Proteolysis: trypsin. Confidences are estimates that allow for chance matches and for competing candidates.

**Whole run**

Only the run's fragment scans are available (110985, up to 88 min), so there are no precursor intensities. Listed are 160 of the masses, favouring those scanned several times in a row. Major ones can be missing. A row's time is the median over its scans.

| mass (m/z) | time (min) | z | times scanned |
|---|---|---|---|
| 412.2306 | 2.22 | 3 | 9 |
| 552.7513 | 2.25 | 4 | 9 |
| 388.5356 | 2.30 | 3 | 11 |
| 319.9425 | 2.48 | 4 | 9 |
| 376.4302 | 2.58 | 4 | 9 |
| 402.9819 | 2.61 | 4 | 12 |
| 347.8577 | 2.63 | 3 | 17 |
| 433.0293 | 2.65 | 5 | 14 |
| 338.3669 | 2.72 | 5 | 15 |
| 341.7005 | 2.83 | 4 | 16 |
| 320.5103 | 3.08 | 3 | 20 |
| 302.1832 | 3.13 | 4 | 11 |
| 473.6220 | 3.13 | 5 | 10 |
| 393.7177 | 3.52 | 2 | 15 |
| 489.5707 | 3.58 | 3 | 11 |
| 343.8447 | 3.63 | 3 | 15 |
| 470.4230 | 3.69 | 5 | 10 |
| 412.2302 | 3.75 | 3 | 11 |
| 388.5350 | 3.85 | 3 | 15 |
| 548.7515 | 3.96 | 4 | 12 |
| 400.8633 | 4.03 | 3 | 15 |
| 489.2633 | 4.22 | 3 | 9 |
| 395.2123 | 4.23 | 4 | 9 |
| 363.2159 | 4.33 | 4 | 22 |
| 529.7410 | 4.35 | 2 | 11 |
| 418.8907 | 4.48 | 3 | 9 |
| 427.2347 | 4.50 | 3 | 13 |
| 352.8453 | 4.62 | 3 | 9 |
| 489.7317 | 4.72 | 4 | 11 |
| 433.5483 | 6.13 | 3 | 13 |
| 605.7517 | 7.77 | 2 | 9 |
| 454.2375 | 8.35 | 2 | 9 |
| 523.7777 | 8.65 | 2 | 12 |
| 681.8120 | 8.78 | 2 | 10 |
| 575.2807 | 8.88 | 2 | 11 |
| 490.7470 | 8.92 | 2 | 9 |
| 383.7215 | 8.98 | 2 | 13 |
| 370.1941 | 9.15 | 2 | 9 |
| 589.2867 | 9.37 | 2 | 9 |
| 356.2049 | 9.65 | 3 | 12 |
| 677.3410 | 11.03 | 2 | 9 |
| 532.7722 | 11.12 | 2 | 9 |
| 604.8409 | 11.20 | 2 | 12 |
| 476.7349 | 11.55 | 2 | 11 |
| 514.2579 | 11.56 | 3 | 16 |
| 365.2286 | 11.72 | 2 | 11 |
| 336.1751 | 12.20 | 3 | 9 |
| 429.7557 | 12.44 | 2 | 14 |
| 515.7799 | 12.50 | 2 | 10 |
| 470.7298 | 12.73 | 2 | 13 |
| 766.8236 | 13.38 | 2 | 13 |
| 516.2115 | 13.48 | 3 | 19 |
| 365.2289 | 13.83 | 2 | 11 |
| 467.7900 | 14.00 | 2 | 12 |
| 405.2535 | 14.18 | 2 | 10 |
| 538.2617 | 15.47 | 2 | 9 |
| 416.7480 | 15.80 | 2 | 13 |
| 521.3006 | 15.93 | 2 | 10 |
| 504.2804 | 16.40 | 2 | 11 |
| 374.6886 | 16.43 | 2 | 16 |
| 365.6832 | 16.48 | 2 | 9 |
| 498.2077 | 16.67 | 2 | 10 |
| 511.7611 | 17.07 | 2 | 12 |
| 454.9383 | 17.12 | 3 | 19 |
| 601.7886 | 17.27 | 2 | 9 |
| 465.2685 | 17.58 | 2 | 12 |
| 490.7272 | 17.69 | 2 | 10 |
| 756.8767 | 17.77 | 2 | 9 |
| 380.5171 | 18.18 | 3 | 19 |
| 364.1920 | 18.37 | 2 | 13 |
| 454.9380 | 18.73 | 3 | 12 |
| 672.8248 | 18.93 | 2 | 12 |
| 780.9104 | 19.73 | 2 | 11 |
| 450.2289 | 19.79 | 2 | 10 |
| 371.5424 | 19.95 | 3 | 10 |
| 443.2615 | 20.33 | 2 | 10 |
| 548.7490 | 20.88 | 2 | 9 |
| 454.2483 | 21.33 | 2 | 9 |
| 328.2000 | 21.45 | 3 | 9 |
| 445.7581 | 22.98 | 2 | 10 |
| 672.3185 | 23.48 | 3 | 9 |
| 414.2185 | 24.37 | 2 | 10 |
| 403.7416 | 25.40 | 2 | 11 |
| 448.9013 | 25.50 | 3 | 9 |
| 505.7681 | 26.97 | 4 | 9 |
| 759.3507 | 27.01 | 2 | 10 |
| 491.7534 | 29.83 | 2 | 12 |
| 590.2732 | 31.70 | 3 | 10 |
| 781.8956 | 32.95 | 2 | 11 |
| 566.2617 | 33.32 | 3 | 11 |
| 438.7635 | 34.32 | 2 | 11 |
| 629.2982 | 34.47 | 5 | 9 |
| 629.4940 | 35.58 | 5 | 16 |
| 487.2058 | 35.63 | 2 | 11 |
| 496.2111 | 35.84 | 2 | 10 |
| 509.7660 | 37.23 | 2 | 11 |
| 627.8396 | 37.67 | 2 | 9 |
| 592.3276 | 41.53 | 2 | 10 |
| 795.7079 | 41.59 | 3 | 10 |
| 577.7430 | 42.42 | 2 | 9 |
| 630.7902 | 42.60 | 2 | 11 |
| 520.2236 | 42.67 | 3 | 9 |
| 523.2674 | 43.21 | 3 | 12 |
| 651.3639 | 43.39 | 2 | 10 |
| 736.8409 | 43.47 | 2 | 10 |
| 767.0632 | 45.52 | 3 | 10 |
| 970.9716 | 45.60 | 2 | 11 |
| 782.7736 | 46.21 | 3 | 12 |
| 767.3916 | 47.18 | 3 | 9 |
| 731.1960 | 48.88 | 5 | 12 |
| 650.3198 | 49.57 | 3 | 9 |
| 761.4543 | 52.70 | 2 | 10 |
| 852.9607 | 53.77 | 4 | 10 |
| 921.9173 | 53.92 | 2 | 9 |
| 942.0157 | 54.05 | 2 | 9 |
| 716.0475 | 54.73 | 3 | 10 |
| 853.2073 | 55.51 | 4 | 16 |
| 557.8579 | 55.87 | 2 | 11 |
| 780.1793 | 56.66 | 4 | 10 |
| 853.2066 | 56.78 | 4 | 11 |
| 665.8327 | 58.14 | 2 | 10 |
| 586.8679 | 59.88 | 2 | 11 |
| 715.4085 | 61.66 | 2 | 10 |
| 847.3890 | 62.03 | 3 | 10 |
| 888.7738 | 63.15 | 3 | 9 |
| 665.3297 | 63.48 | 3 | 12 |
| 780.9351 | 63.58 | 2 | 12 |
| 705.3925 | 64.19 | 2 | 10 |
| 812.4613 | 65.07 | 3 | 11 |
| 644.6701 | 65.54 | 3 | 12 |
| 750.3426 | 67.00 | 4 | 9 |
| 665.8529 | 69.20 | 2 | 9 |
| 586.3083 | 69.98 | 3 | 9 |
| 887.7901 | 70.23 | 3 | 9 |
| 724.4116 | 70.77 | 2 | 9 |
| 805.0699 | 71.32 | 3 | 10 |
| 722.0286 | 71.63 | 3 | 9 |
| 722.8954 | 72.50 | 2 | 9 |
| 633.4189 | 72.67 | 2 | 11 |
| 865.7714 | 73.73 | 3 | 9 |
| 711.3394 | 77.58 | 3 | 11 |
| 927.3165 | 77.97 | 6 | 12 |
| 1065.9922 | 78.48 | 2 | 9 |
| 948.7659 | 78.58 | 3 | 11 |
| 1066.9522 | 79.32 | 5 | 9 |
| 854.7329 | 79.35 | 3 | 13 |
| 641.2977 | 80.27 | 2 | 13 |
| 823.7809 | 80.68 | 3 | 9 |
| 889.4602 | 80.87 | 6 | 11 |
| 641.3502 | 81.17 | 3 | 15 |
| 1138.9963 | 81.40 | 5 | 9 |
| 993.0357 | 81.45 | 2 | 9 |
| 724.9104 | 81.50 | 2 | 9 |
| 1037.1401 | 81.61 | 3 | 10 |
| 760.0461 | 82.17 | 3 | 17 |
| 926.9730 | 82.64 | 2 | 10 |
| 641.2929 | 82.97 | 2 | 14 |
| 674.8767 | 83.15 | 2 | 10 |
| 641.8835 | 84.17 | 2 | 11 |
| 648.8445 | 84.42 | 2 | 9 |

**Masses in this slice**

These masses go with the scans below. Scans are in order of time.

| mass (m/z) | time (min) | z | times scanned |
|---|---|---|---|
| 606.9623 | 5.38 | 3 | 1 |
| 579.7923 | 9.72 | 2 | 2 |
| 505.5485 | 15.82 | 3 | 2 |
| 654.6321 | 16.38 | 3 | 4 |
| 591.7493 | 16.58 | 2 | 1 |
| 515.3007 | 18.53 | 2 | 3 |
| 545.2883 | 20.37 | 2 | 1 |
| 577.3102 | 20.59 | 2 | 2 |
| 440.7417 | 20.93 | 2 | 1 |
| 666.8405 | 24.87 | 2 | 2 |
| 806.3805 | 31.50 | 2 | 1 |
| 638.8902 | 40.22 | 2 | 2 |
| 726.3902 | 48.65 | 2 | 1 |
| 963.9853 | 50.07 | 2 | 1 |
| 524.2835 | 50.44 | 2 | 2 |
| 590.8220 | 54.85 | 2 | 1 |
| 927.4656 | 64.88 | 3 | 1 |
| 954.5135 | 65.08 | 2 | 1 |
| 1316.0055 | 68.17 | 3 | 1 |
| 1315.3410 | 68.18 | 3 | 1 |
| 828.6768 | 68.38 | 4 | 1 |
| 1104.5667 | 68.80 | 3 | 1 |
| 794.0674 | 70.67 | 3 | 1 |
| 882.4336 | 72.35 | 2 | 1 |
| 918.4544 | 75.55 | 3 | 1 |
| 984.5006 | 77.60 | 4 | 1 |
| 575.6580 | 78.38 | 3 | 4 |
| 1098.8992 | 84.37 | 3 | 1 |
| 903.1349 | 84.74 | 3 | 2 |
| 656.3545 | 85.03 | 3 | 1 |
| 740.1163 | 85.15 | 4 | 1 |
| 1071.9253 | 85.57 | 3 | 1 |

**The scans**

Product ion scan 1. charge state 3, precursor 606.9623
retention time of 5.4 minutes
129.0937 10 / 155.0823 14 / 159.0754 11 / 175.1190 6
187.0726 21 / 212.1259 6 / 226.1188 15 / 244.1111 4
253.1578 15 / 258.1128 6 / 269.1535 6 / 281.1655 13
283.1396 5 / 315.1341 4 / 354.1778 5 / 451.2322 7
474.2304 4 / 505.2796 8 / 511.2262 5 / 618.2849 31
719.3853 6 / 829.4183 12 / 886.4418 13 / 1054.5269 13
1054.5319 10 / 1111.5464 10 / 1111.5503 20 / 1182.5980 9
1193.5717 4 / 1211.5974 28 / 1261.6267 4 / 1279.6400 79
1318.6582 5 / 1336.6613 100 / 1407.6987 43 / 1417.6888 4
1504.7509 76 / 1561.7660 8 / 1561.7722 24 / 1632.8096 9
Call: no confident match

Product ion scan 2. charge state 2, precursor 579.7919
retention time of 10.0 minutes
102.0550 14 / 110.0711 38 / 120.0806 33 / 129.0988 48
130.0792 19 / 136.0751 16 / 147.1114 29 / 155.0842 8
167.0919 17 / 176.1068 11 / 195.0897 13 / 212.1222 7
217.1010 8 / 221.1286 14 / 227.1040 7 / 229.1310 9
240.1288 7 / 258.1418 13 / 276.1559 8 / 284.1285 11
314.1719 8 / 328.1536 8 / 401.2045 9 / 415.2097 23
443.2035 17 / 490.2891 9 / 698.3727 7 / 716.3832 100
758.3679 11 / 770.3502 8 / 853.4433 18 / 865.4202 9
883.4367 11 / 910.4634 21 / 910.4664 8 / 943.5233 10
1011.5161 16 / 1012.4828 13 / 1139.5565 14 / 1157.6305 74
Call: FTGHPETLEK
Estimated probability: 0.99
Explained peaks:
147.1114  y1
276.1559  y2
490.2891  y4
716.3832  y6
853.4433  y7
910.4634  y8
1011.5161  y9
443.2035  b4
770.3502  b7
883.4367  b8
1012.4828  b9
258.1418  y2-H2O
698.3727  y6-H2O
865.4202  b8-H2O
221.1286  a2
415.2097  a4
167.0919  GH-CO internal
195.0897  GH internal
227.1040  PE internal
328.1536  PET internal
102.0550  imm. E
110.0711  imm. H
120.0806  imm. F

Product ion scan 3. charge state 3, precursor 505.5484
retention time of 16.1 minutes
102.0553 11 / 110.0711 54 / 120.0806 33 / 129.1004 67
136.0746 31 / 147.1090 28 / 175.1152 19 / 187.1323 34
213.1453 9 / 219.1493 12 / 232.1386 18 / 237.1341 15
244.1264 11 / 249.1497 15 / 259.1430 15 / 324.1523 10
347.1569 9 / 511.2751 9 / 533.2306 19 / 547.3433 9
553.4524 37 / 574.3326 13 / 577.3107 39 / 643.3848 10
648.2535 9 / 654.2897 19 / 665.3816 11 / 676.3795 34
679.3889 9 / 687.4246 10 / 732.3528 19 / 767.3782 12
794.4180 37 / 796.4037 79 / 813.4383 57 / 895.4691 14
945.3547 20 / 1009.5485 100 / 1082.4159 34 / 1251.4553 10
Call: no confident match

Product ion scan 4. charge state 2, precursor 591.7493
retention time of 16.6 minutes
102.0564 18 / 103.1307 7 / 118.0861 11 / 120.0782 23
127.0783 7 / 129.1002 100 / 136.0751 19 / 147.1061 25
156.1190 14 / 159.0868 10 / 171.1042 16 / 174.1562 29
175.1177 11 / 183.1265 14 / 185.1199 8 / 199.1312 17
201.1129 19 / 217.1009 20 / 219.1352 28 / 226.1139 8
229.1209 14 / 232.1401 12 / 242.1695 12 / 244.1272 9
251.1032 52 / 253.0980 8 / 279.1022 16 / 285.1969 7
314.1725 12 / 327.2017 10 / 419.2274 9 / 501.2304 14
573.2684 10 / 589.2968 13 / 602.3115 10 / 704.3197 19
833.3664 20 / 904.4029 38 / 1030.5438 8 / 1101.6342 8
Call: DYAEDLEDGR
Estimated probability: 0.99
Explained peaks:
175.1177  y1
232.1401  y2
589.2968  y5
704.3197  y6
833.3664  y7
904.4029  y8
279.1022  b2
251.1032  a2
102.0564  imm. E
136.0751  imm. Y

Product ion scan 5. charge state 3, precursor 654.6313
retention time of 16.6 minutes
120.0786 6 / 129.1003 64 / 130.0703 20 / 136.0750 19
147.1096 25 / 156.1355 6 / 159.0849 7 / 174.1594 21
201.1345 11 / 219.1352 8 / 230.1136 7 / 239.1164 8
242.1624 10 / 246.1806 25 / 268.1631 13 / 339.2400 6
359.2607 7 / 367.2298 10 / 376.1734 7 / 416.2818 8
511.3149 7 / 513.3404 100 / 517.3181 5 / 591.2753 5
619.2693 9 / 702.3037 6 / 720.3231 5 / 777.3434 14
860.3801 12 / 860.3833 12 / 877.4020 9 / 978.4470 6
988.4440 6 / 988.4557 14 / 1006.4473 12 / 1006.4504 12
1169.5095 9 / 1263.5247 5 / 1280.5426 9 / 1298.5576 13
Call: KNWM[+15.9949]SGGGGGRSPDPDATR
Estimated probability: 0.35
Explained peaks:
860.3801  y17++
720.3231  b6
777.3434  b7
702.3037  b14++

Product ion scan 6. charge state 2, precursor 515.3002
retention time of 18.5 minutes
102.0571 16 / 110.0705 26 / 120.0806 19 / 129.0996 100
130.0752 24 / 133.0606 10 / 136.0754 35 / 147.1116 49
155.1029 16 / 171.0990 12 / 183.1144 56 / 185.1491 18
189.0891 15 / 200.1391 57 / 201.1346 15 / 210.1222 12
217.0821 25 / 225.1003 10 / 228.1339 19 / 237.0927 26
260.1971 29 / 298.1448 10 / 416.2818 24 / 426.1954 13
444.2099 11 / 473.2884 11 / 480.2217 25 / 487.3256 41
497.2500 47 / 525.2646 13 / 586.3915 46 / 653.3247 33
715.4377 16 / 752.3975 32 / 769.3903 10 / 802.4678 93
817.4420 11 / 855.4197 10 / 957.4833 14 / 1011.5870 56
Call: QVSEVAGVLK
Estimated probability: 0.99
Explained peaks:
147.1116  y1
260.1971  y2
416.2818  y4
487.3256  y5
586.3915  y6
715.4377  y7
802.4678  y8
228.1339  b2
444.2099  b4
210.1222  b2-H2O
298.1448  b3-NH3
426.1954  b4-H2O
525.2646  b5-H2O
653.3247  b7-H2O
752.3975  b8-H2O
200.1391  a2
189.0891  SE-CO internal
217.0821  SE internal

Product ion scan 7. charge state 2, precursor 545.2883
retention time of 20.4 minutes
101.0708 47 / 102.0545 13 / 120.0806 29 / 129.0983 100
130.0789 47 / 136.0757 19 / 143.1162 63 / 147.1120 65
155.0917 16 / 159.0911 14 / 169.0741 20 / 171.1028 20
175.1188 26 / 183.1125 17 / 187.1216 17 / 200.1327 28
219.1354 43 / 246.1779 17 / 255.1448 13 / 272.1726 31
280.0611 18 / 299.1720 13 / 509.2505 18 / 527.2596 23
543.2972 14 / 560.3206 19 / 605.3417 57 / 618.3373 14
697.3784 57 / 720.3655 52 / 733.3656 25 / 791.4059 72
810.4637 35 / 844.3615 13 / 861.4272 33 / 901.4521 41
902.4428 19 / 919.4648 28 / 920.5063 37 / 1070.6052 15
Call: GIQADGYIPR
Estimated probability: 0.99
Explained peaks:
175.1188  y1
272.1726  y2
605.3417  y5
720.3655  y6
791.4059  y7
919.4648  y8
299.1720  b3
255.1448  y2-NH3
901.4521  y8-H2O
902.4428  y8-NH3
143.1162  a2
101.0708  imm. Q
136.0757  imm. Y

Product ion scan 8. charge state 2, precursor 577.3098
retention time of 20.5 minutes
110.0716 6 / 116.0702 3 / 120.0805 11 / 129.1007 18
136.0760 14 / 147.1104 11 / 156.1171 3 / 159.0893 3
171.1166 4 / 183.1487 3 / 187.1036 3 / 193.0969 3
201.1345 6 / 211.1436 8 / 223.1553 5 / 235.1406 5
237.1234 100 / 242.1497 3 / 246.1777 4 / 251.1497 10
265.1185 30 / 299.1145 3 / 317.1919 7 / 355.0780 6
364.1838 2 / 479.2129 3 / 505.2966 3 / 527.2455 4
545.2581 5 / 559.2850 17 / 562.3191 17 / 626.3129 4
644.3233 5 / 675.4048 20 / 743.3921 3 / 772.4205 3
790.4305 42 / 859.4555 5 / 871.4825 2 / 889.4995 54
Call: TYVDLGSTAVK
Estimated probability: 0.99
Explained peaks:
147.1104  y1
246.1777  y2
505.2966  y5
562.3191  y6
675.4048  y7
790.4305  y8
889.4995  y9
265.1185  b2
364.1838  b3
479.2129  b4
129.1007  y1-H2O
772.4205  y8-H2O
871.4825  y9-H2O
237.1234  a2
136.0760  imm. Y

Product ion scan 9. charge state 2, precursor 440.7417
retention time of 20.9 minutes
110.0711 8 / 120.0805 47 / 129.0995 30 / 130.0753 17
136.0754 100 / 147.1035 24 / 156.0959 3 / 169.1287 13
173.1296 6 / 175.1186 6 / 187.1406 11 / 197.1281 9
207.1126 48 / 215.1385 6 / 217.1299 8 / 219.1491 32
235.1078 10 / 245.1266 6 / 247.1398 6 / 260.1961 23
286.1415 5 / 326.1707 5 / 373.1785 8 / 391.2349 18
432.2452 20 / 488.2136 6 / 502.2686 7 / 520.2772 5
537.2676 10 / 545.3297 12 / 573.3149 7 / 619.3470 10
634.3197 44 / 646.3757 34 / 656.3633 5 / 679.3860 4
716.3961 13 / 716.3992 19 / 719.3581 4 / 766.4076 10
Call: AYTIGDLK
Estimated probability: 0.98
Explained peaks:
260.1961  y2
432.2452  y4
545.3297  y5
646.3757  y6
235.1078  b2
207.1126  a2
286.1415  IGD internal
136.0754  imm. Y

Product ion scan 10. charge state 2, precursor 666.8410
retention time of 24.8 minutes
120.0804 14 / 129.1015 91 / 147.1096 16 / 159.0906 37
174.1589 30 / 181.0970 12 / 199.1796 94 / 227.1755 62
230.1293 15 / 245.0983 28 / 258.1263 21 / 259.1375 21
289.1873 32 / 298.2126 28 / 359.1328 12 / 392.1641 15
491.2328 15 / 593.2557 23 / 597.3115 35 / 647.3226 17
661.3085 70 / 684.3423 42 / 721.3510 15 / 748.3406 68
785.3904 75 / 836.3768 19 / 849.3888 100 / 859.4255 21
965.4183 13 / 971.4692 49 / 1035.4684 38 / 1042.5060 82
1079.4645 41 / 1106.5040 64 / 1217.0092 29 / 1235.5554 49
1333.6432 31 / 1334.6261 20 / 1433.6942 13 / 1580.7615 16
Call: LIAWTSPQNM[+15.9949]R
Estimated probability: 0.99
Explained peaks:
661.3085  y5
748.3406  y6
849.3888  y7
1035.4684  y8
1106.5040  y9
227.1755  b2
298.2126  b3
597.3115  y5-CH4SO
684.3423  y6-CH4SO
785.3904  y7-CH4SO
971.4692  y8-CH4SO
1042.5060  y9-CH4SO
199.1796  a2
159.0906  imm. W

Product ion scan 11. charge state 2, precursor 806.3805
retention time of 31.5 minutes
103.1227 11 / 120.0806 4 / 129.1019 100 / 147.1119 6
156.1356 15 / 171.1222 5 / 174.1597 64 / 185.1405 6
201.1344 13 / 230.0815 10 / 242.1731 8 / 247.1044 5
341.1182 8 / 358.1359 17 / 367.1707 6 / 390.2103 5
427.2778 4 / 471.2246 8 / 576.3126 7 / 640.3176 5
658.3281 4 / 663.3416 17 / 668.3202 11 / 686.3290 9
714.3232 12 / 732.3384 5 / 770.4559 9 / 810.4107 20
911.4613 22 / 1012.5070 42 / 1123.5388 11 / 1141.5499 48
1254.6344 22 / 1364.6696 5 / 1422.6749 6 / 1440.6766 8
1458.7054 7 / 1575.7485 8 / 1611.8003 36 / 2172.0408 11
Call: DNQLETTFSSVNTR
Estimated probability: 0.99
Explained peaks:
390.2103  y3
576.3126  y5
663.3416  y6
810.4107  y7
911.4613  y8
1012.5070  y9
1141.5499  y10
1254.6344  y11
358.1359  b3
471.2246  b4
1123.5388  y10-H2O
120.0806  imm. F

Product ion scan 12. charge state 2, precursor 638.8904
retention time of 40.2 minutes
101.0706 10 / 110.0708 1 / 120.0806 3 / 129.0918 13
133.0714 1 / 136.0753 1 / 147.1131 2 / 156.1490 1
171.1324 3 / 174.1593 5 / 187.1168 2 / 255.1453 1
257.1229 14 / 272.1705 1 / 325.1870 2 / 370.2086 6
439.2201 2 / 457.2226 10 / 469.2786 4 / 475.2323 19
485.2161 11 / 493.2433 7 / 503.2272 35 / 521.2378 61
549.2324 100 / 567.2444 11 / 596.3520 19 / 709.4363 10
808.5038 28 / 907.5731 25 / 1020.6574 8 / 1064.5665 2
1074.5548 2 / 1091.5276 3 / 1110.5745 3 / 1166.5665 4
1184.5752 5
Call: GAQIVVIPAGVPR
Estimated probability: 0.99
Explained peaks:
272.1705  y2
596.3520  y6
709.4363  y7
808.5038  y8
907.5731  y9
1020.6574  y10
257.1229  b3
370.2086  b4
469.2786  b5
255.1453  y2-NH3
101.0706  a2
325.1870  PAGV internal

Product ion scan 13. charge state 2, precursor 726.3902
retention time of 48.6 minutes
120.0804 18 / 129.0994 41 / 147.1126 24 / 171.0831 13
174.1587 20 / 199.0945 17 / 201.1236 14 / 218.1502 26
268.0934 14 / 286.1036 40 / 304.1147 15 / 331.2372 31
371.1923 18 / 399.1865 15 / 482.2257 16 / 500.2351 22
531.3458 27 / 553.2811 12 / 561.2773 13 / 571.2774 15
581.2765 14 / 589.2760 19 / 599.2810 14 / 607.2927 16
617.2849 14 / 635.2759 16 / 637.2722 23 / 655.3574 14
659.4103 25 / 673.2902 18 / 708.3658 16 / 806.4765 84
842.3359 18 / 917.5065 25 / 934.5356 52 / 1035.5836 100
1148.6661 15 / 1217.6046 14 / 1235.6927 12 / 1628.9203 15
Call: ESSLTQFQSILAK
Estimated probability: 0.99
Explained peaks:
147.1126  y1
218.1502  y2
331.2372  y3
531.3458  y5
659.4103  y6
806.4765  y7
934.5356  y8
1035.5836  y9
1148.6661  y10
1235.6927  y11
304.1147  b3
201.1236  y2-NH3
917.5065  y8-NH3
286.1036  b3-H2O
399.1865  b4-H2O
500.2351  b5-H2O
1217.6046  b11-NH3
120.0804  imm. F

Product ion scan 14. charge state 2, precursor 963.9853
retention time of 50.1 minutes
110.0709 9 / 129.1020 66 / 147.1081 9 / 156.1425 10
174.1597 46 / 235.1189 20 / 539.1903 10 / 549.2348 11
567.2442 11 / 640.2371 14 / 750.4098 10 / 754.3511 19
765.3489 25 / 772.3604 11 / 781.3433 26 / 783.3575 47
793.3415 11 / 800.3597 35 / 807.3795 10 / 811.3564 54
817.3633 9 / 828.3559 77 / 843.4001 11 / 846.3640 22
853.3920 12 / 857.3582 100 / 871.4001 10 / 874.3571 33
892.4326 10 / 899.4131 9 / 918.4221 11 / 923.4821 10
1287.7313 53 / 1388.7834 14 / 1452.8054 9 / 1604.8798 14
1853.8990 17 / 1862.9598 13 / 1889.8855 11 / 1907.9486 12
Call: [+42.0106]-M[+15.9949]DPHTPIVLDQGTGFLK
Estimated probability: 0.60
Explained peaks:
750.4098  y7
1287.7313  y12
1388.7834  y13
539.1903  b4
640.2371  b5
129.1020  y1-H2O
1604.8798  y15-H2O
110.0709  imm. H

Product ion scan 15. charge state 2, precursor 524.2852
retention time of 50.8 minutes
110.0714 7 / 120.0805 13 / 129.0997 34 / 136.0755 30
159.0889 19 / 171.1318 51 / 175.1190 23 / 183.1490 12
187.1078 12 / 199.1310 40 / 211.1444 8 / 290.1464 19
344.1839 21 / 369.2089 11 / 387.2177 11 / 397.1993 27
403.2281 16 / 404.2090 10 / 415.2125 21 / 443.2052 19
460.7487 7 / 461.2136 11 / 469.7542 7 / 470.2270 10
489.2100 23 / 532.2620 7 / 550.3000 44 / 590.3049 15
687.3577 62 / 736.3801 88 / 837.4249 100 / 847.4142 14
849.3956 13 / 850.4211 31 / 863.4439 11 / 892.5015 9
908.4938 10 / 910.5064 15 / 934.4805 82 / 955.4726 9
Call: IPTWFLN[+0.9840]R
Estimated probability: 0.99
Explained peaks:
175.1190  y1
290.1464  y2
403.2281  y3
550.3000  y4
736.3801  y5
837.4249  y6
934.4805  y7
211.1444  b2
183.1490  a2
120.0805  imm. F

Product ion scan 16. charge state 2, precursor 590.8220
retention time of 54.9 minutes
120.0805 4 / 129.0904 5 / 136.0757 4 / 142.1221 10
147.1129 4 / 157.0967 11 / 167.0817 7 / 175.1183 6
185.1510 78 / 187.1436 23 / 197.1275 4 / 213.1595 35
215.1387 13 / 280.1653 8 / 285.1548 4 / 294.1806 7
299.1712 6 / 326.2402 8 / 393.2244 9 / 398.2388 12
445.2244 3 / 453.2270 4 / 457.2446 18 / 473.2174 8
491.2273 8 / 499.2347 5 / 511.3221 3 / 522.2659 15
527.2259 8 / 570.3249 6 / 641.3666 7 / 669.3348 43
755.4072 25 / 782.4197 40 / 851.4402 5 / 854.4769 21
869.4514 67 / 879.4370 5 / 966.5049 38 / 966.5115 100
Call: ITPSLFEAFR
Estimated probability: 0.99
Explained peaks:
175.1183  y1
393.2244  y3
522.2659  y4
669.3348  y5
782.4197  y6
869.4514  y7
966.5049  y8
215.1387  b2
851.4402  y7-H2O
197.1275  b2-H2O
294.1806  b3-H2O
641.3666  b6-H2O
187.1436  a2
120.0805  imm. F

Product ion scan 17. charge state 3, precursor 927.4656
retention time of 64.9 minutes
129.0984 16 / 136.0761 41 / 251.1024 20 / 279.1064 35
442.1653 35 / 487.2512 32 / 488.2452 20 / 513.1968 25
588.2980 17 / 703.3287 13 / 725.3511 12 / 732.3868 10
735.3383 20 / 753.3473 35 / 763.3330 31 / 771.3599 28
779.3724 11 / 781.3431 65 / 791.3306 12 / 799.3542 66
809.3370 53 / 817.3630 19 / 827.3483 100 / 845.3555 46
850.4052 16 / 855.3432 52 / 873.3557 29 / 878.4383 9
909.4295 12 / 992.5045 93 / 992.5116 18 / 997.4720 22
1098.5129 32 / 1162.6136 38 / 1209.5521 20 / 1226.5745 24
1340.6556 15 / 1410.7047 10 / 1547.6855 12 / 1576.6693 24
Call: DSTPLETNSSIQQDVGLPYEDLLSR at M+3
Estimated probability: 0.55
Explained peaks:
732.3868  y6
992.5045  y8
1162.6136  y10
878.4383  y7-NH3
488.2452  y8-NH3++
136.0761  imm. Y

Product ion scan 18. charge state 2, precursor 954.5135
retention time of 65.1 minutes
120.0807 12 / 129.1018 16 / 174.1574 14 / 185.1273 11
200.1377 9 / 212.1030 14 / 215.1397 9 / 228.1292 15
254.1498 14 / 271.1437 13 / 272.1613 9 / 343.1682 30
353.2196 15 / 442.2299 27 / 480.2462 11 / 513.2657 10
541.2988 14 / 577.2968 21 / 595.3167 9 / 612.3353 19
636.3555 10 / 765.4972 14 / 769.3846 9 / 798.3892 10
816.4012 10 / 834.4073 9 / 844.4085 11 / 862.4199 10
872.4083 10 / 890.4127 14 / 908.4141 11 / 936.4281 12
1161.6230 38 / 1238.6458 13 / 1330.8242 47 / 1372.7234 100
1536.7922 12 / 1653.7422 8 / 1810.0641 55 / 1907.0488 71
Call: ALSVYPNPSDLLGIYQR at M+2
Estimated probability: 0.85
Explained peaks:
636.3555  y5
1161.6230  y10
1372.7234  y12
185.1273  b2
272.1613  b3
254.1498  b3-H2O
353.2196  b4-H2O

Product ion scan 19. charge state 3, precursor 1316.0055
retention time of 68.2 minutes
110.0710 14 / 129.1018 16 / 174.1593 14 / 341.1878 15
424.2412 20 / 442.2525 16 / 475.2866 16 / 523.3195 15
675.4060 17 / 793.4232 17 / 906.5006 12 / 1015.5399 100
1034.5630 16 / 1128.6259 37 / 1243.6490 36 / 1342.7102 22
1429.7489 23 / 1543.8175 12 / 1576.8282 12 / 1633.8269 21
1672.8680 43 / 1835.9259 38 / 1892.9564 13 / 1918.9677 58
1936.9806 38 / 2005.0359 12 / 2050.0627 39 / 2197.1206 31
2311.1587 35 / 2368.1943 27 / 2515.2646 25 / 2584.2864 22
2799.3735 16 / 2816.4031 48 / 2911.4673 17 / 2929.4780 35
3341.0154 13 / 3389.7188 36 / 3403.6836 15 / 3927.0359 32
Call: LVQTVHDLQGTITHEYTLFNGFSVDLPQDTVNTLK at M+2
Estimated probability: 0.75
Next best: LVQTVHDLQGTITHEYTLFN[+0.9840]GFSVDLPQDTVNTLK at M+1 [0.20]
Explained peaks (best match):
475.2866  y4
675.4060  y6
1015.5399  y9
1128.6259  y10
1243.6490  y11
1342.7102  y12
1429.7489  y13
1576.8282  y14
1633.8269  y15
3403.6836  y30
793.4232  b7
906.5006  b8
1034.5630  b9
1543.8175  b14
1672.8680  b15
1835.9259  b16
1936.9806  b17
2050.0627  b18
2197.1206  b19
2311.1587  b20
2368.1943  b21
2515.2646  b22
2816.4031  b25
2929.4780  b26
129.1018  y1-H2O
523.3195  b5-H2O
1918.9677  b17-H2O
2584.2864  b23-H2O
2799.3735  b25-NH3
2911.4673  b26-H2O
110.0710  imm. H

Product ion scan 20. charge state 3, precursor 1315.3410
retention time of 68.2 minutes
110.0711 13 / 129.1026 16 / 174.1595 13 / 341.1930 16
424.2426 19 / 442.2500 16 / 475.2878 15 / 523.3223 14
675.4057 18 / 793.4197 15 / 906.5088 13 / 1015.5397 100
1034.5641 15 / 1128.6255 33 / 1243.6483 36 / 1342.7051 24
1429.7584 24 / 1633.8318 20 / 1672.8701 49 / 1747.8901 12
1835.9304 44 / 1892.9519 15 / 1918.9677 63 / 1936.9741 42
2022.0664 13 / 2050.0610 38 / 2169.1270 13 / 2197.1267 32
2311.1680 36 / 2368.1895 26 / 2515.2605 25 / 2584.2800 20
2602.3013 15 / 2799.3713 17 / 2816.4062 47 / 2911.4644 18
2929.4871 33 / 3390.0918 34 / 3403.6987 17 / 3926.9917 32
Call: LVQTVHDLQGTITHEYTLFNGFSVDLPQDTVNTLK
Estimated probability: 0.99
Explained peaks:
475.2878  y4
675.4057  y6
1015.5397  y9
1128.6255  y10
1243.6483  y11
1342.7051  y12
1429.7584  y13
1633.8318  y15
1747.8901  y16
3403.6987  y30
793.4197  b7
906.5088  b8
1034.5641  b9
1672.8701  b15
1835.9304  b16
1936.9741  b17
2050.0610  b18
2197.1267  b19
2311.1680  b20
2368.1895  b21
2515.2605  b22
2602.3013  b23
2816.4062  b25
2929.4871  b26
129.1026  y1-H2O
523.3223  b5-H2O
1918.9677  b17-H2O
2584.2800  b23-H2O
2799.3713  b25-NH3
2911.4644  b26-H2O
2022.0664  a18
2169.1270  a19
110.0711  imm. H

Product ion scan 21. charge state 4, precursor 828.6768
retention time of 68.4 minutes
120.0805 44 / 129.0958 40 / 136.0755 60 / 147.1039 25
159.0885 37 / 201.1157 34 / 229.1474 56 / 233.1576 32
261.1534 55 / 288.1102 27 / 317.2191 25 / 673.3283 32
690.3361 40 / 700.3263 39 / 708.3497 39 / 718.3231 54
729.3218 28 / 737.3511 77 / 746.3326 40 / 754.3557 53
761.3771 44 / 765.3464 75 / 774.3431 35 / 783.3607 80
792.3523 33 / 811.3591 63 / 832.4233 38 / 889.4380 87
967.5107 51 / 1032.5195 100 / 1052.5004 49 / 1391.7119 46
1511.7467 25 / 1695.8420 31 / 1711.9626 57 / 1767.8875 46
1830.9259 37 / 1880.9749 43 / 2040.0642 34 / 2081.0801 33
Call: LLGAHIIGPNAGEM[+15.9949]IAEAGLALEYGASAEDIAR at M+2
Estimated probability: 0.45
Next best: LLGAHIIGP[+15.9949]NAGEMIAEAGLALEYGASAEDIAR at M+2 [0.10]
Explained peaks (best match):
761.3771  y7
832.4233  y8
889.4380  y9
1052.5004  y10
136.0755  imm. Y

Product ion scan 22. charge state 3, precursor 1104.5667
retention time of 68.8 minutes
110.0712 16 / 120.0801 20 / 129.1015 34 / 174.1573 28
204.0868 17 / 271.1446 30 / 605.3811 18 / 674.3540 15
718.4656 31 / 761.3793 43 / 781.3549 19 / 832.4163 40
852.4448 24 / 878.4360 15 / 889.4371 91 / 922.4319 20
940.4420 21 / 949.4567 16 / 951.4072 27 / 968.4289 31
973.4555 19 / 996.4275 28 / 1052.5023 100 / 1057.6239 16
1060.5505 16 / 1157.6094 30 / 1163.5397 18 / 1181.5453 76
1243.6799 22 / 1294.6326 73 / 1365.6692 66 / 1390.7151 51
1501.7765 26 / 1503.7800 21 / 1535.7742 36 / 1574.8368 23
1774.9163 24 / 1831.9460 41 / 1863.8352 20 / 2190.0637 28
Call: LLGAHIIGPNAGEM[+15.9949]IAEAGLALEYGASAEDIAR at M+2
Estimated probability: 0.99
Explained peaks:
674.3540  y6
761.3793  y7
832.4163  y8
889.4371  y9
1052.5023  y10
1181.5453  y11
1294.6326  y12
1365.6692  y13
1535.7742  y15
605.3811  b6
718.4656  b7
1057.6239  b11
1243.6799  b13
1390.7151  b14
1574.8368  b16
852.4448  b17++
1774.9163  b18
1831.9460  b19
1163.5397  y11-H2O
110.0712  imm. H

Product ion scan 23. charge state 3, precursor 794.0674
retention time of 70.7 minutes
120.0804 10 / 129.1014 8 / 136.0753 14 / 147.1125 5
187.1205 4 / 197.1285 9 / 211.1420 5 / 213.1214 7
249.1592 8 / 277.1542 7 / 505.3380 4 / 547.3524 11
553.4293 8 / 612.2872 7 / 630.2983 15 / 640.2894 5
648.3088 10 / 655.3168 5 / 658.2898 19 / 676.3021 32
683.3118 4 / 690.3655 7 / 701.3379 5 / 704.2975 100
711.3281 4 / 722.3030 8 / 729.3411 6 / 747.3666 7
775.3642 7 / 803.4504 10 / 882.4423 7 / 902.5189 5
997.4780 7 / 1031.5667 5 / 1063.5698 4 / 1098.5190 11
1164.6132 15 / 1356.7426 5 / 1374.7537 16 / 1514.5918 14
Call: YLTPDLGGNSTTQEVLEDVLSK at M+1
Estimated probability: 0.75
Next best: YLTPDLGGN[+0.9840]STTQEVLEDVLSK [0.10]
Explained peaks (best match):
147.1125  y1
690.3655  y6
803.4504  y7
902.5189  y8
1031.5667  y9
277.1542  b2
129.1014  y1-H2O
249.1592  a2
136.0753  imm. Y

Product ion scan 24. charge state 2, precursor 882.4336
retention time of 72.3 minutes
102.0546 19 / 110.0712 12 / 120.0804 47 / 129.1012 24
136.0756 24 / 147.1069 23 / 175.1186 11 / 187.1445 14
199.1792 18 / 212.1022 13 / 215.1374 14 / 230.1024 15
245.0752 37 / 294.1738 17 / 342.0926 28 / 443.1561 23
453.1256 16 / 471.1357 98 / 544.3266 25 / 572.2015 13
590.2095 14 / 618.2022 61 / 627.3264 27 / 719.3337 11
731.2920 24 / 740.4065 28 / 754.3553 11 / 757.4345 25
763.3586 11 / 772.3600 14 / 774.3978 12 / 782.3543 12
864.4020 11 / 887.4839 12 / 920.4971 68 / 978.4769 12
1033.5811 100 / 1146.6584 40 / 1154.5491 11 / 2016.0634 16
Call: [-17.0265]-QDDEFILYNVHLFK
Estimated probability: 0.99
Explained peaks:
544.3266  y4
757.4345  y6
920.4971  y7
1033.5811  y8
1146.6584  y9
342.0926  b3
471.1357  b4
618.2022  b5
731.2920  b6
129.1012  y1-H2O
740.4065  y6-NH3
453.1256  b4-H2O
590.2095  a5
245.0752  DE internal
102.0546  imm. E
110.0712  imm. H
120.0804  imm. F
136.0756  imm. Y

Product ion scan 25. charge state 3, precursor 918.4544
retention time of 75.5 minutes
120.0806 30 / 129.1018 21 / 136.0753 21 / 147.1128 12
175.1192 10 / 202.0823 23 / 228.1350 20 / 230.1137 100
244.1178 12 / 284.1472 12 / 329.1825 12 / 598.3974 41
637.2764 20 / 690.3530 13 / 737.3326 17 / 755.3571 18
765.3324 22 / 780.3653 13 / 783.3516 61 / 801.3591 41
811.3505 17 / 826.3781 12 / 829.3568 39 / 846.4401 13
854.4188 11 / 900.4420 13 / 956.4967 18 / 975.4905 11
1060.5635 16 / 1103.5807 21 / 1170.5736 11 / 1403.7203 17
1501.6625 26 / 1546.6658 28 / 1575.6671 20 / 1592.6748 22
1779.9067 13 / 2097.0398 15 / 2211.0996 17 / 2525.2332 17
Call: NLGEQN[+0.9840]GFIAFTKDELEGVSEDVIK
Estimated probability: 0.85
Next best: NLGEQ[+0.9840]NGFIAFTKDELEGVSEDVIK [0.05]
Explained peaks (best match):
147.1128  y1
690.3530  y6
846.4401  y8
975.4905  y9
1779.9067  y16
2097.0398  y19
1170.5736  y21++
228.1350  b2
129.1018  y1-H2O
1403.7203  b13-H2O
120.0806  imm. F

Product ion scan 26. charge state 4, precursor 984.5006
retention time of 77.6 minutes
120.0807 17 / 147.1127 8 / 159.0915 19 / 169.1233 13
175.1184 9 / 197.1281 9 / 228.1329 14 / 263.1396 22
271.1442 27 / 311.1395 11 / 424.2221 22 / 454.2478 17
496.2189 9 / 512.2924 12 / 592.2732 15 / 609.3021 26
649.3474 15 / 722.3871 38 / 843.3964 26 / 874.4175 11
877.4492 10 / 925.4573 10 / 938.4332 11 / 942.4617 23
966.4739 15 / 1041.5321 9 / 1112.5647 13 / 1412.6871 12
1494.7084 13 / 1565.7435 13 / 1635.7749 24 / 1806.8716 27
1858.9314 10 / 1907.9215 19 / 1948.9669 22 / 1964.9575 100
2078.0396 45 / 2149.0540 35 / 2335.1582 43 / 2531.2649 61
Call: VQDWTNVVVAYEPVWAIGTGLAATAEDAQDIHHSIR at M+2
Estimated probability: 0.85
Explained peaks:
175.1184  y1
512.2924  y4
649.3474  y5
877.4492  y7
228.1329  b2
843.3964  b7
942.4617  b8
1041.5321  b9
1112.5647  b10
159.0915  imm. W

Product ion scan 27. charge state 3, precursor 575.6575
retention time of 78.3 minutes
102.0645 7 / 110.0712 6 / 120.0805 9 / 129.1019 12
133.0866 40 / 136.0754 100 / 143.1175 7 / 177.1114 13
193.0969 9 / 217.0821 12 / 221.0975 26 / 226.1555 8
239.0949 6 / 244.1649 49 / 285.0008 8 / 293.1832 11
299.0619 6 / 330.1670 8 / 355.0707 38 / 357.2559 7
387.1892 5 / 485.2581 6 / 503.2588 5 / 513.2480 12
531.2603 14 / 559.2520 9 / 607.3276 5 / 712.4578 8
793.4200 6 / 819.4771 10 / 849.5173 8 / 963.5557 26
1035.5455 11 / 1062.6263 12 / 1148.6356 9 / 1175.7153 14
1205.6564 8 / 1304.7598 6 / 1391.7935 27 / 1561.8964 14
Call: YGLSEIVNHLLELPK
Estimated probability: 0.99
Explained peaks:
244.1649  y2
357.2559  y3
712.4578  y6
849.5173  y7
963.5557  y8
1062.6263  y9
1175.7153  y10
1304.7598  y11
1391.7935  y12
1561.8964  y14
129.1019  y1-H2O
226.1555  y2-H2O
193.0969  a2
217.0821  SE internal
330.1670  LSE internal
387.1892  GLSE internal
110.0712  imm. H
136.0754  imm. Y

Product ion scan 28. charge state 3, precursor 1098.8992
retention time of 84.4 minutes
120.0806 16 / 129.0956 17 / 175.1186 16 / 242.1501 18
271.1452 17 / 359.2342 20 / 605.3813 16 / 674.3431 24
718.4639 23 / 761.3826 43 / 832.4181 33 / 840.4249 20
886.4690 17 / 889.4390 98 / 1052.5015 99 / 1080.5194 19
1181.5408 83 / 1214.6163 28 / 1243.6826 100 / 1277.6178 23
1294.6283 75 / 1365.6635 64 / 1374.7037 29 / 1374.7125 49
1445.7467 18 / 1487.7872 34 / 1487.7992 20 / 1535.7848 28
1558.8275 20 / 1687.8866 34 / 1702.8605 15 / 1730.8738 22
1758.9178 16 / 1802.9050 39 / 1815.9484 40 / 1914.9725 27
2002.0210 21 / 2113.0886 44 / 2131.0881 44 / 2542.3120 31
Call: LLGAHIIGPNAGEMIAEAGLALEYGASAEDIAR at M+1
Estimated probability: 0.99
Explained peaks:
175.1186  y1
359.2342  y3
674.3431  y6
761.3826  y7
832.4181  y8
889.4390  y9
1052.5015  y10
1181.5408  y11
1294.6283  y12
1365.6635  y13
1535.7848  y15
605.3813  b6
718.4639  b7
1243.6826  b13
1374.7125  b14
1487.7992  b15
1558.8275  b16
1687.8866  b17
1758.9178  b18
1815.9484  b19
1277.6178  y12-NH3
242.1501  LGA internal

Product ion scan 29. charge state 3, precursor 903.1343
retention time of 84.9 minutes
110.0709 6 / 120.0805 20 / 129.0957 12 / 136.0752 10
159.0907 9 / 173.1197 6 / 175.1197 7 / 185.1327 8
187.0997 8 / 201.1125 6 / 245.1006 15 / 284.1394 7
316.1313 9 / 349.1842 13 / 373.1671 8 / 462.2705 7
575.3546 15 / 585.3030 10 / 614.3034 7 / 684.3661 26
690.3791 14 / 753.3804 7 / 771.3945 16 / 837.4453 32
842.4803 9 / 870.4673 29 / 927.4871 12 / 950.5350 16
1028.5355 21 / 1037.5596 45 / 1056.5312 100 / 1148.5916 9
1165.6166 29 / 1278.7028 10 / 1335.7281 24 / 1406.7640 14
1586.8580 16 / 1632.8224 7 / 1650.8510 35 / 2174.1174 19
Call: RADELVSVGEPM[+15.9949]AGLQSLFDLLSSR at M+1
Estimated probability: 0.50
Next best: RADELVSVGEP[+15.9949]MAGLQSLFDLLSSR at M+1 [0.45]
Explained peaks (best match):
175.1197  y1
349.1842  y3
462.2705  y4
575.3546  y5
690.3791  y6
837.4453  y7
950.5350  y8
1037.5596  y9
1165.6166  y10
1278.7028  y11
1335.7281  y12
1406.7640  y13
1650.8510  y15
585.3030  b5
684.3661  b6
771.3945  b7
870.4673  b8
927.4871  b9
1056.5312  b10
1148.5916  y10-NH3
1586.8580  y15-CH4SO
1632.8224  y15-H2O
753.3804  b7-H2O
1028.5355  a10
316.1313  PM[+15.9949]A internal
120.0805  imm. F

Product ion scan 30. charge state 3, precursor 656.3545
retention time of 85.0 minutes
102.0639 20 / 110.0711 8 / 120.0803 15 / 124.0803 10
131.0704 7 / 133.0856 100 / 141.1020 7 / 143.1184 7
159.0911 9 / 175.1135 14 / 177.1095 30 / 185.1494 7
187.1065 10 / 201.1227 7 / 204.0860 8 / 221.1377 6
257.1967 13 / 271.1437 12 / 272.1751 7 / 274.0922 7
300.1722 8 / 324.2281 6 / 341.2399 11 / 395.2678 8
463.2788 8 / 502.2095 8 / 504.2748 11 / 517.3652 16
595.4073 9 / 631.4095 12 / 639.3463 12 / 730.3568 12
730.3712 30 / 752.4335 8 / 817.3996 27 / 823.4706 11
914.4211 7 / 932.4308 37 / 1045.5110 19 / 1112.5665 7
Call: LWEPLIAVLDSPESELR
Estimated probability: 0.99
Explained peaks:
504.2748  y4
730.3712  y6
817.3996  y7
932.4308  y8
1045.5110  y9
300.1722  b2
639.3463  b5
752.4335  b6
823.4706  b7
914.4211  y8-H2O
272.1751  a2
324.2281  PLI internal
159.0911  imm. W

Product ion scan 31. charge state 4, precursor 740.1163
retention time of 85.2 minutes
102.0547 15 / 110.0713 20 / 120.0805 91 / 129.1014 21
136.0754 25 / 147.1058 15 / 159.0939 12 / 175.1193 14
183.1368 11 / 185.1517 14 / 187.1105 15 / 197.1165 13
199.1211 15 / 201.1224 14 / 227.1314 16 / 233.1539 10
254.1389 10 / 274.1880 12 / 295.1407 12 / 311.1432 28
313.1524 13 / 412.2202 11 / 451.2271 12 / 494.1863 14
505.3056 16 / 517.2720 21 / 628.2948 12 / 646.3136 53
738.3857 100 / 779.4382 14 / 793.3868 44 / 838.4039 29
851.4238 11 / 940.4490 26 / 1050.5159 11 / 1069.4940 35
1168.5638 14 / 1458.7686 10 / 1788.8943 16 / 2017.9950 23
Call: VGPNTPSDAVSQSIAHNLVEFFENEVR at M+1
Estimated probability: 0.90
Explained peaks:
175.1193  y1
274.1880  y2
517.2720  y4
646.3136  y5
793.3868  y6
940.4490  y7
1069.4940  y8
1168.5638  y9
838.4039  b17++
1788.8943  b18
628.2948  y5-H2O
1050.5159  y18-H2O++
451.2271  b5-H2O
129.1014  a2
201.1224  SI internal
295.1407  PNT-H2O internal
313.1524  PNT internal
102.0547  imm. E
110.0713  imm. H
120.0805  imm. F

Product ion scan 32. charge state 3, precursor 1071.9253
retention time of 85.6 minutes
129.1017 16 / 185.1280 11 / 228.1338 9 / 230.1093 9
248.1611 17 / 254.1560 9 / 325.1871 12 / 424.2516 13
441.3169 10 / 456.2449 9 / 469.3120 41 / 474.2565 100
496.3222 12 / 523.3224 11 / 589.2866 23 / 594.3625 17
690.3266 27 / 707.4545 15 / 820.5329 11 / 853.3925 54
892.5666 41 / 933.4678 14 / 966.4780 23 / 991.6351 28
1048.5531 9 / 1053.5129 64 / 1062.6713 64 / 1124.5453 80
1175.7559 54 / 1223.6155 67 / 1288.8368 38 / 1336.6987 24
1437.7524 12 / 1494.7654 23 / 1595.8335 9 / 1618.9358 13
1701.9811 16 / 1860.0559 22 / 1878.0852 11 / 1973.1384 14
Call: KLNIPINVVALINDTTGTLVASLYTDPETK
Estimated probability: 0.99
Explained peaks:
248.1611  y2
474.2565  y4
589.2866  y5
690.3266  y6
853.3925  y7
966.4780  y8
1053.5129  y9
1124.5453  y10
1223.6155  y11
1336.6987  y12
1437.7524  y13
1494.7654  y14
1595.8335  y15
469.3120  b4
892.5666  b8
991.6351  b9
496.3222  b9++
1062.6713  b10
1175.7559  b11
1288.8368  b12
1618.9358  b15
1878.0852  b18
129.1017  y1-H2O
456.2449  y4-H2O
523.3224  b10-NH3++
1701.9811  b16-H2O
1860.0559  b18-H2O
1973.1384  b19-H2O
441.3169  a4
185.1280  AL internal
228.1338  LN internal
325.1871  NIP internal
594.3625  PINVVA internal

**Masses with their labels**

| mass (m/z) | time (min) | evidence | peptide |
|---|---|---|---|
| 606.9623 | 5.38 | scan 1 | unknown |
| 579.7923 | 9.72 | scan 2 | FTGHPETLEK |
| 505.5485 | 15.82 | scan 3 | unknown |
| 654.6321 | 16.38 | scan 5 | KNWM[+15.9949]SGGGGGRSPDPDATR (only a guess) |
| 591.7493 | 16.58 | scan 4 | DYAEDLEDGR |
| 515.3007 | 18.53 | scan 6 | QVSEVAGVLK |
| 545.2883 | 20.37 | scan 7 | GIQADGYIPR |
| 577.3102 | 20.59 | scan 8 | TYVDLGSTAVK |
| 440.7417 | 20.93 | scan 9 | AYTIGDLK |
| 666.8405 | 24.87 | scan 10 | LIAWTSPQNM[+15.9949]R |
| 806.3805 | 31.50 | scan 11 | DNQLETTFSSVNTR |
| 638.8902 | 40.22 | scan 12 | GAQIVVIPAGVPR |
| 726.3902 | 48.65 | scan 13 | ESSLTQFQSILAK |
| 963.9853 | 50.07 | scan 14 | [+42.0106]-M[+15.9949]DPHTPIVLDQGTGFLK (uncertain) |
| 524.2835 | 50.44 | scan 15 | IPTWFLN[+0.9840]R |
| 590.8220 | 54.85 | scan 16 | ITPSLFEAFR |
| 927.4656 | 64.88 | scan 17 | DSTPLETNSSIQQDVGLPYEDLLSR at M+3 (uncertain) |
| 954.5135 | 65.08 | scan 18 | ALSVYPNPSDLLGIYQR at M+2 |
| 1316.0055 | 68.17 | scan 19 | LVQTVHDLQGTITHEYTLFNGFSVDLPQDTVNTLK at M+2 (uncertain) |
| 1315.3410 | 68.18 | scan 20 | LVQTVHDLQGTITHEYTLFNGFSVDLPQDTVNTLK |
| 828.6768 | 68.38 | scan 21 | LLGAHIIGPNAGEM[+15.9949]IAEAGLALEYGASAEDIAR at M+2 (only a guess) |
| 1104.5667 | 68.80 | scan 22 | LLGAHIIGPNAGEM[+15.9949]IAEAGLALEYGASAEDIAR at M+2 |
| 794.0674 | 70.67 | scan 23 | YLTPDLGGNSTTQEVLEDVLSK at M+1 (uncertain) |
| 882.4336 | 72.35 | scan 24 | [-17.0265]-QDDEFILYNVHLFK |
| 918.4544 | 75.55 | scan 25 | NLGEQN[+0.9840]GFIAFTKDELEGVSEDVIK |
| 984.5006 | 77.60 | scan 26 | VQDWTNVVVAYEPVWAIGTGLAATAEDAQDIHHSIR at M+2 |
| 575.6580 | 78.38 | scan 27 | YGLSEIVNHLLELPK |
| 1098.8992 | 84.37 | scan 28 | LLGAHIIGPNAGEMIAEAGLALEYGASAEDIAR at M+1 |
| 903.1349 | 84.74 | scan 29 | RADELVSVGEPM[+15.9949]AGLQSLFDLLSSR at M+1 (site uncertain) |
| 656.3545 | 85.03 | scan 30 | LWEPLIAVLDSPESELR |
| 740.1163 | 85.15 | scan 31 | VGPNTPSDAVSQSIAHNLVEFFENEVR at M+1 |
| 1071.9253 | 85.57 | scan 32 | KLNIPINVVALINDTTGTLVASLYTDPETK |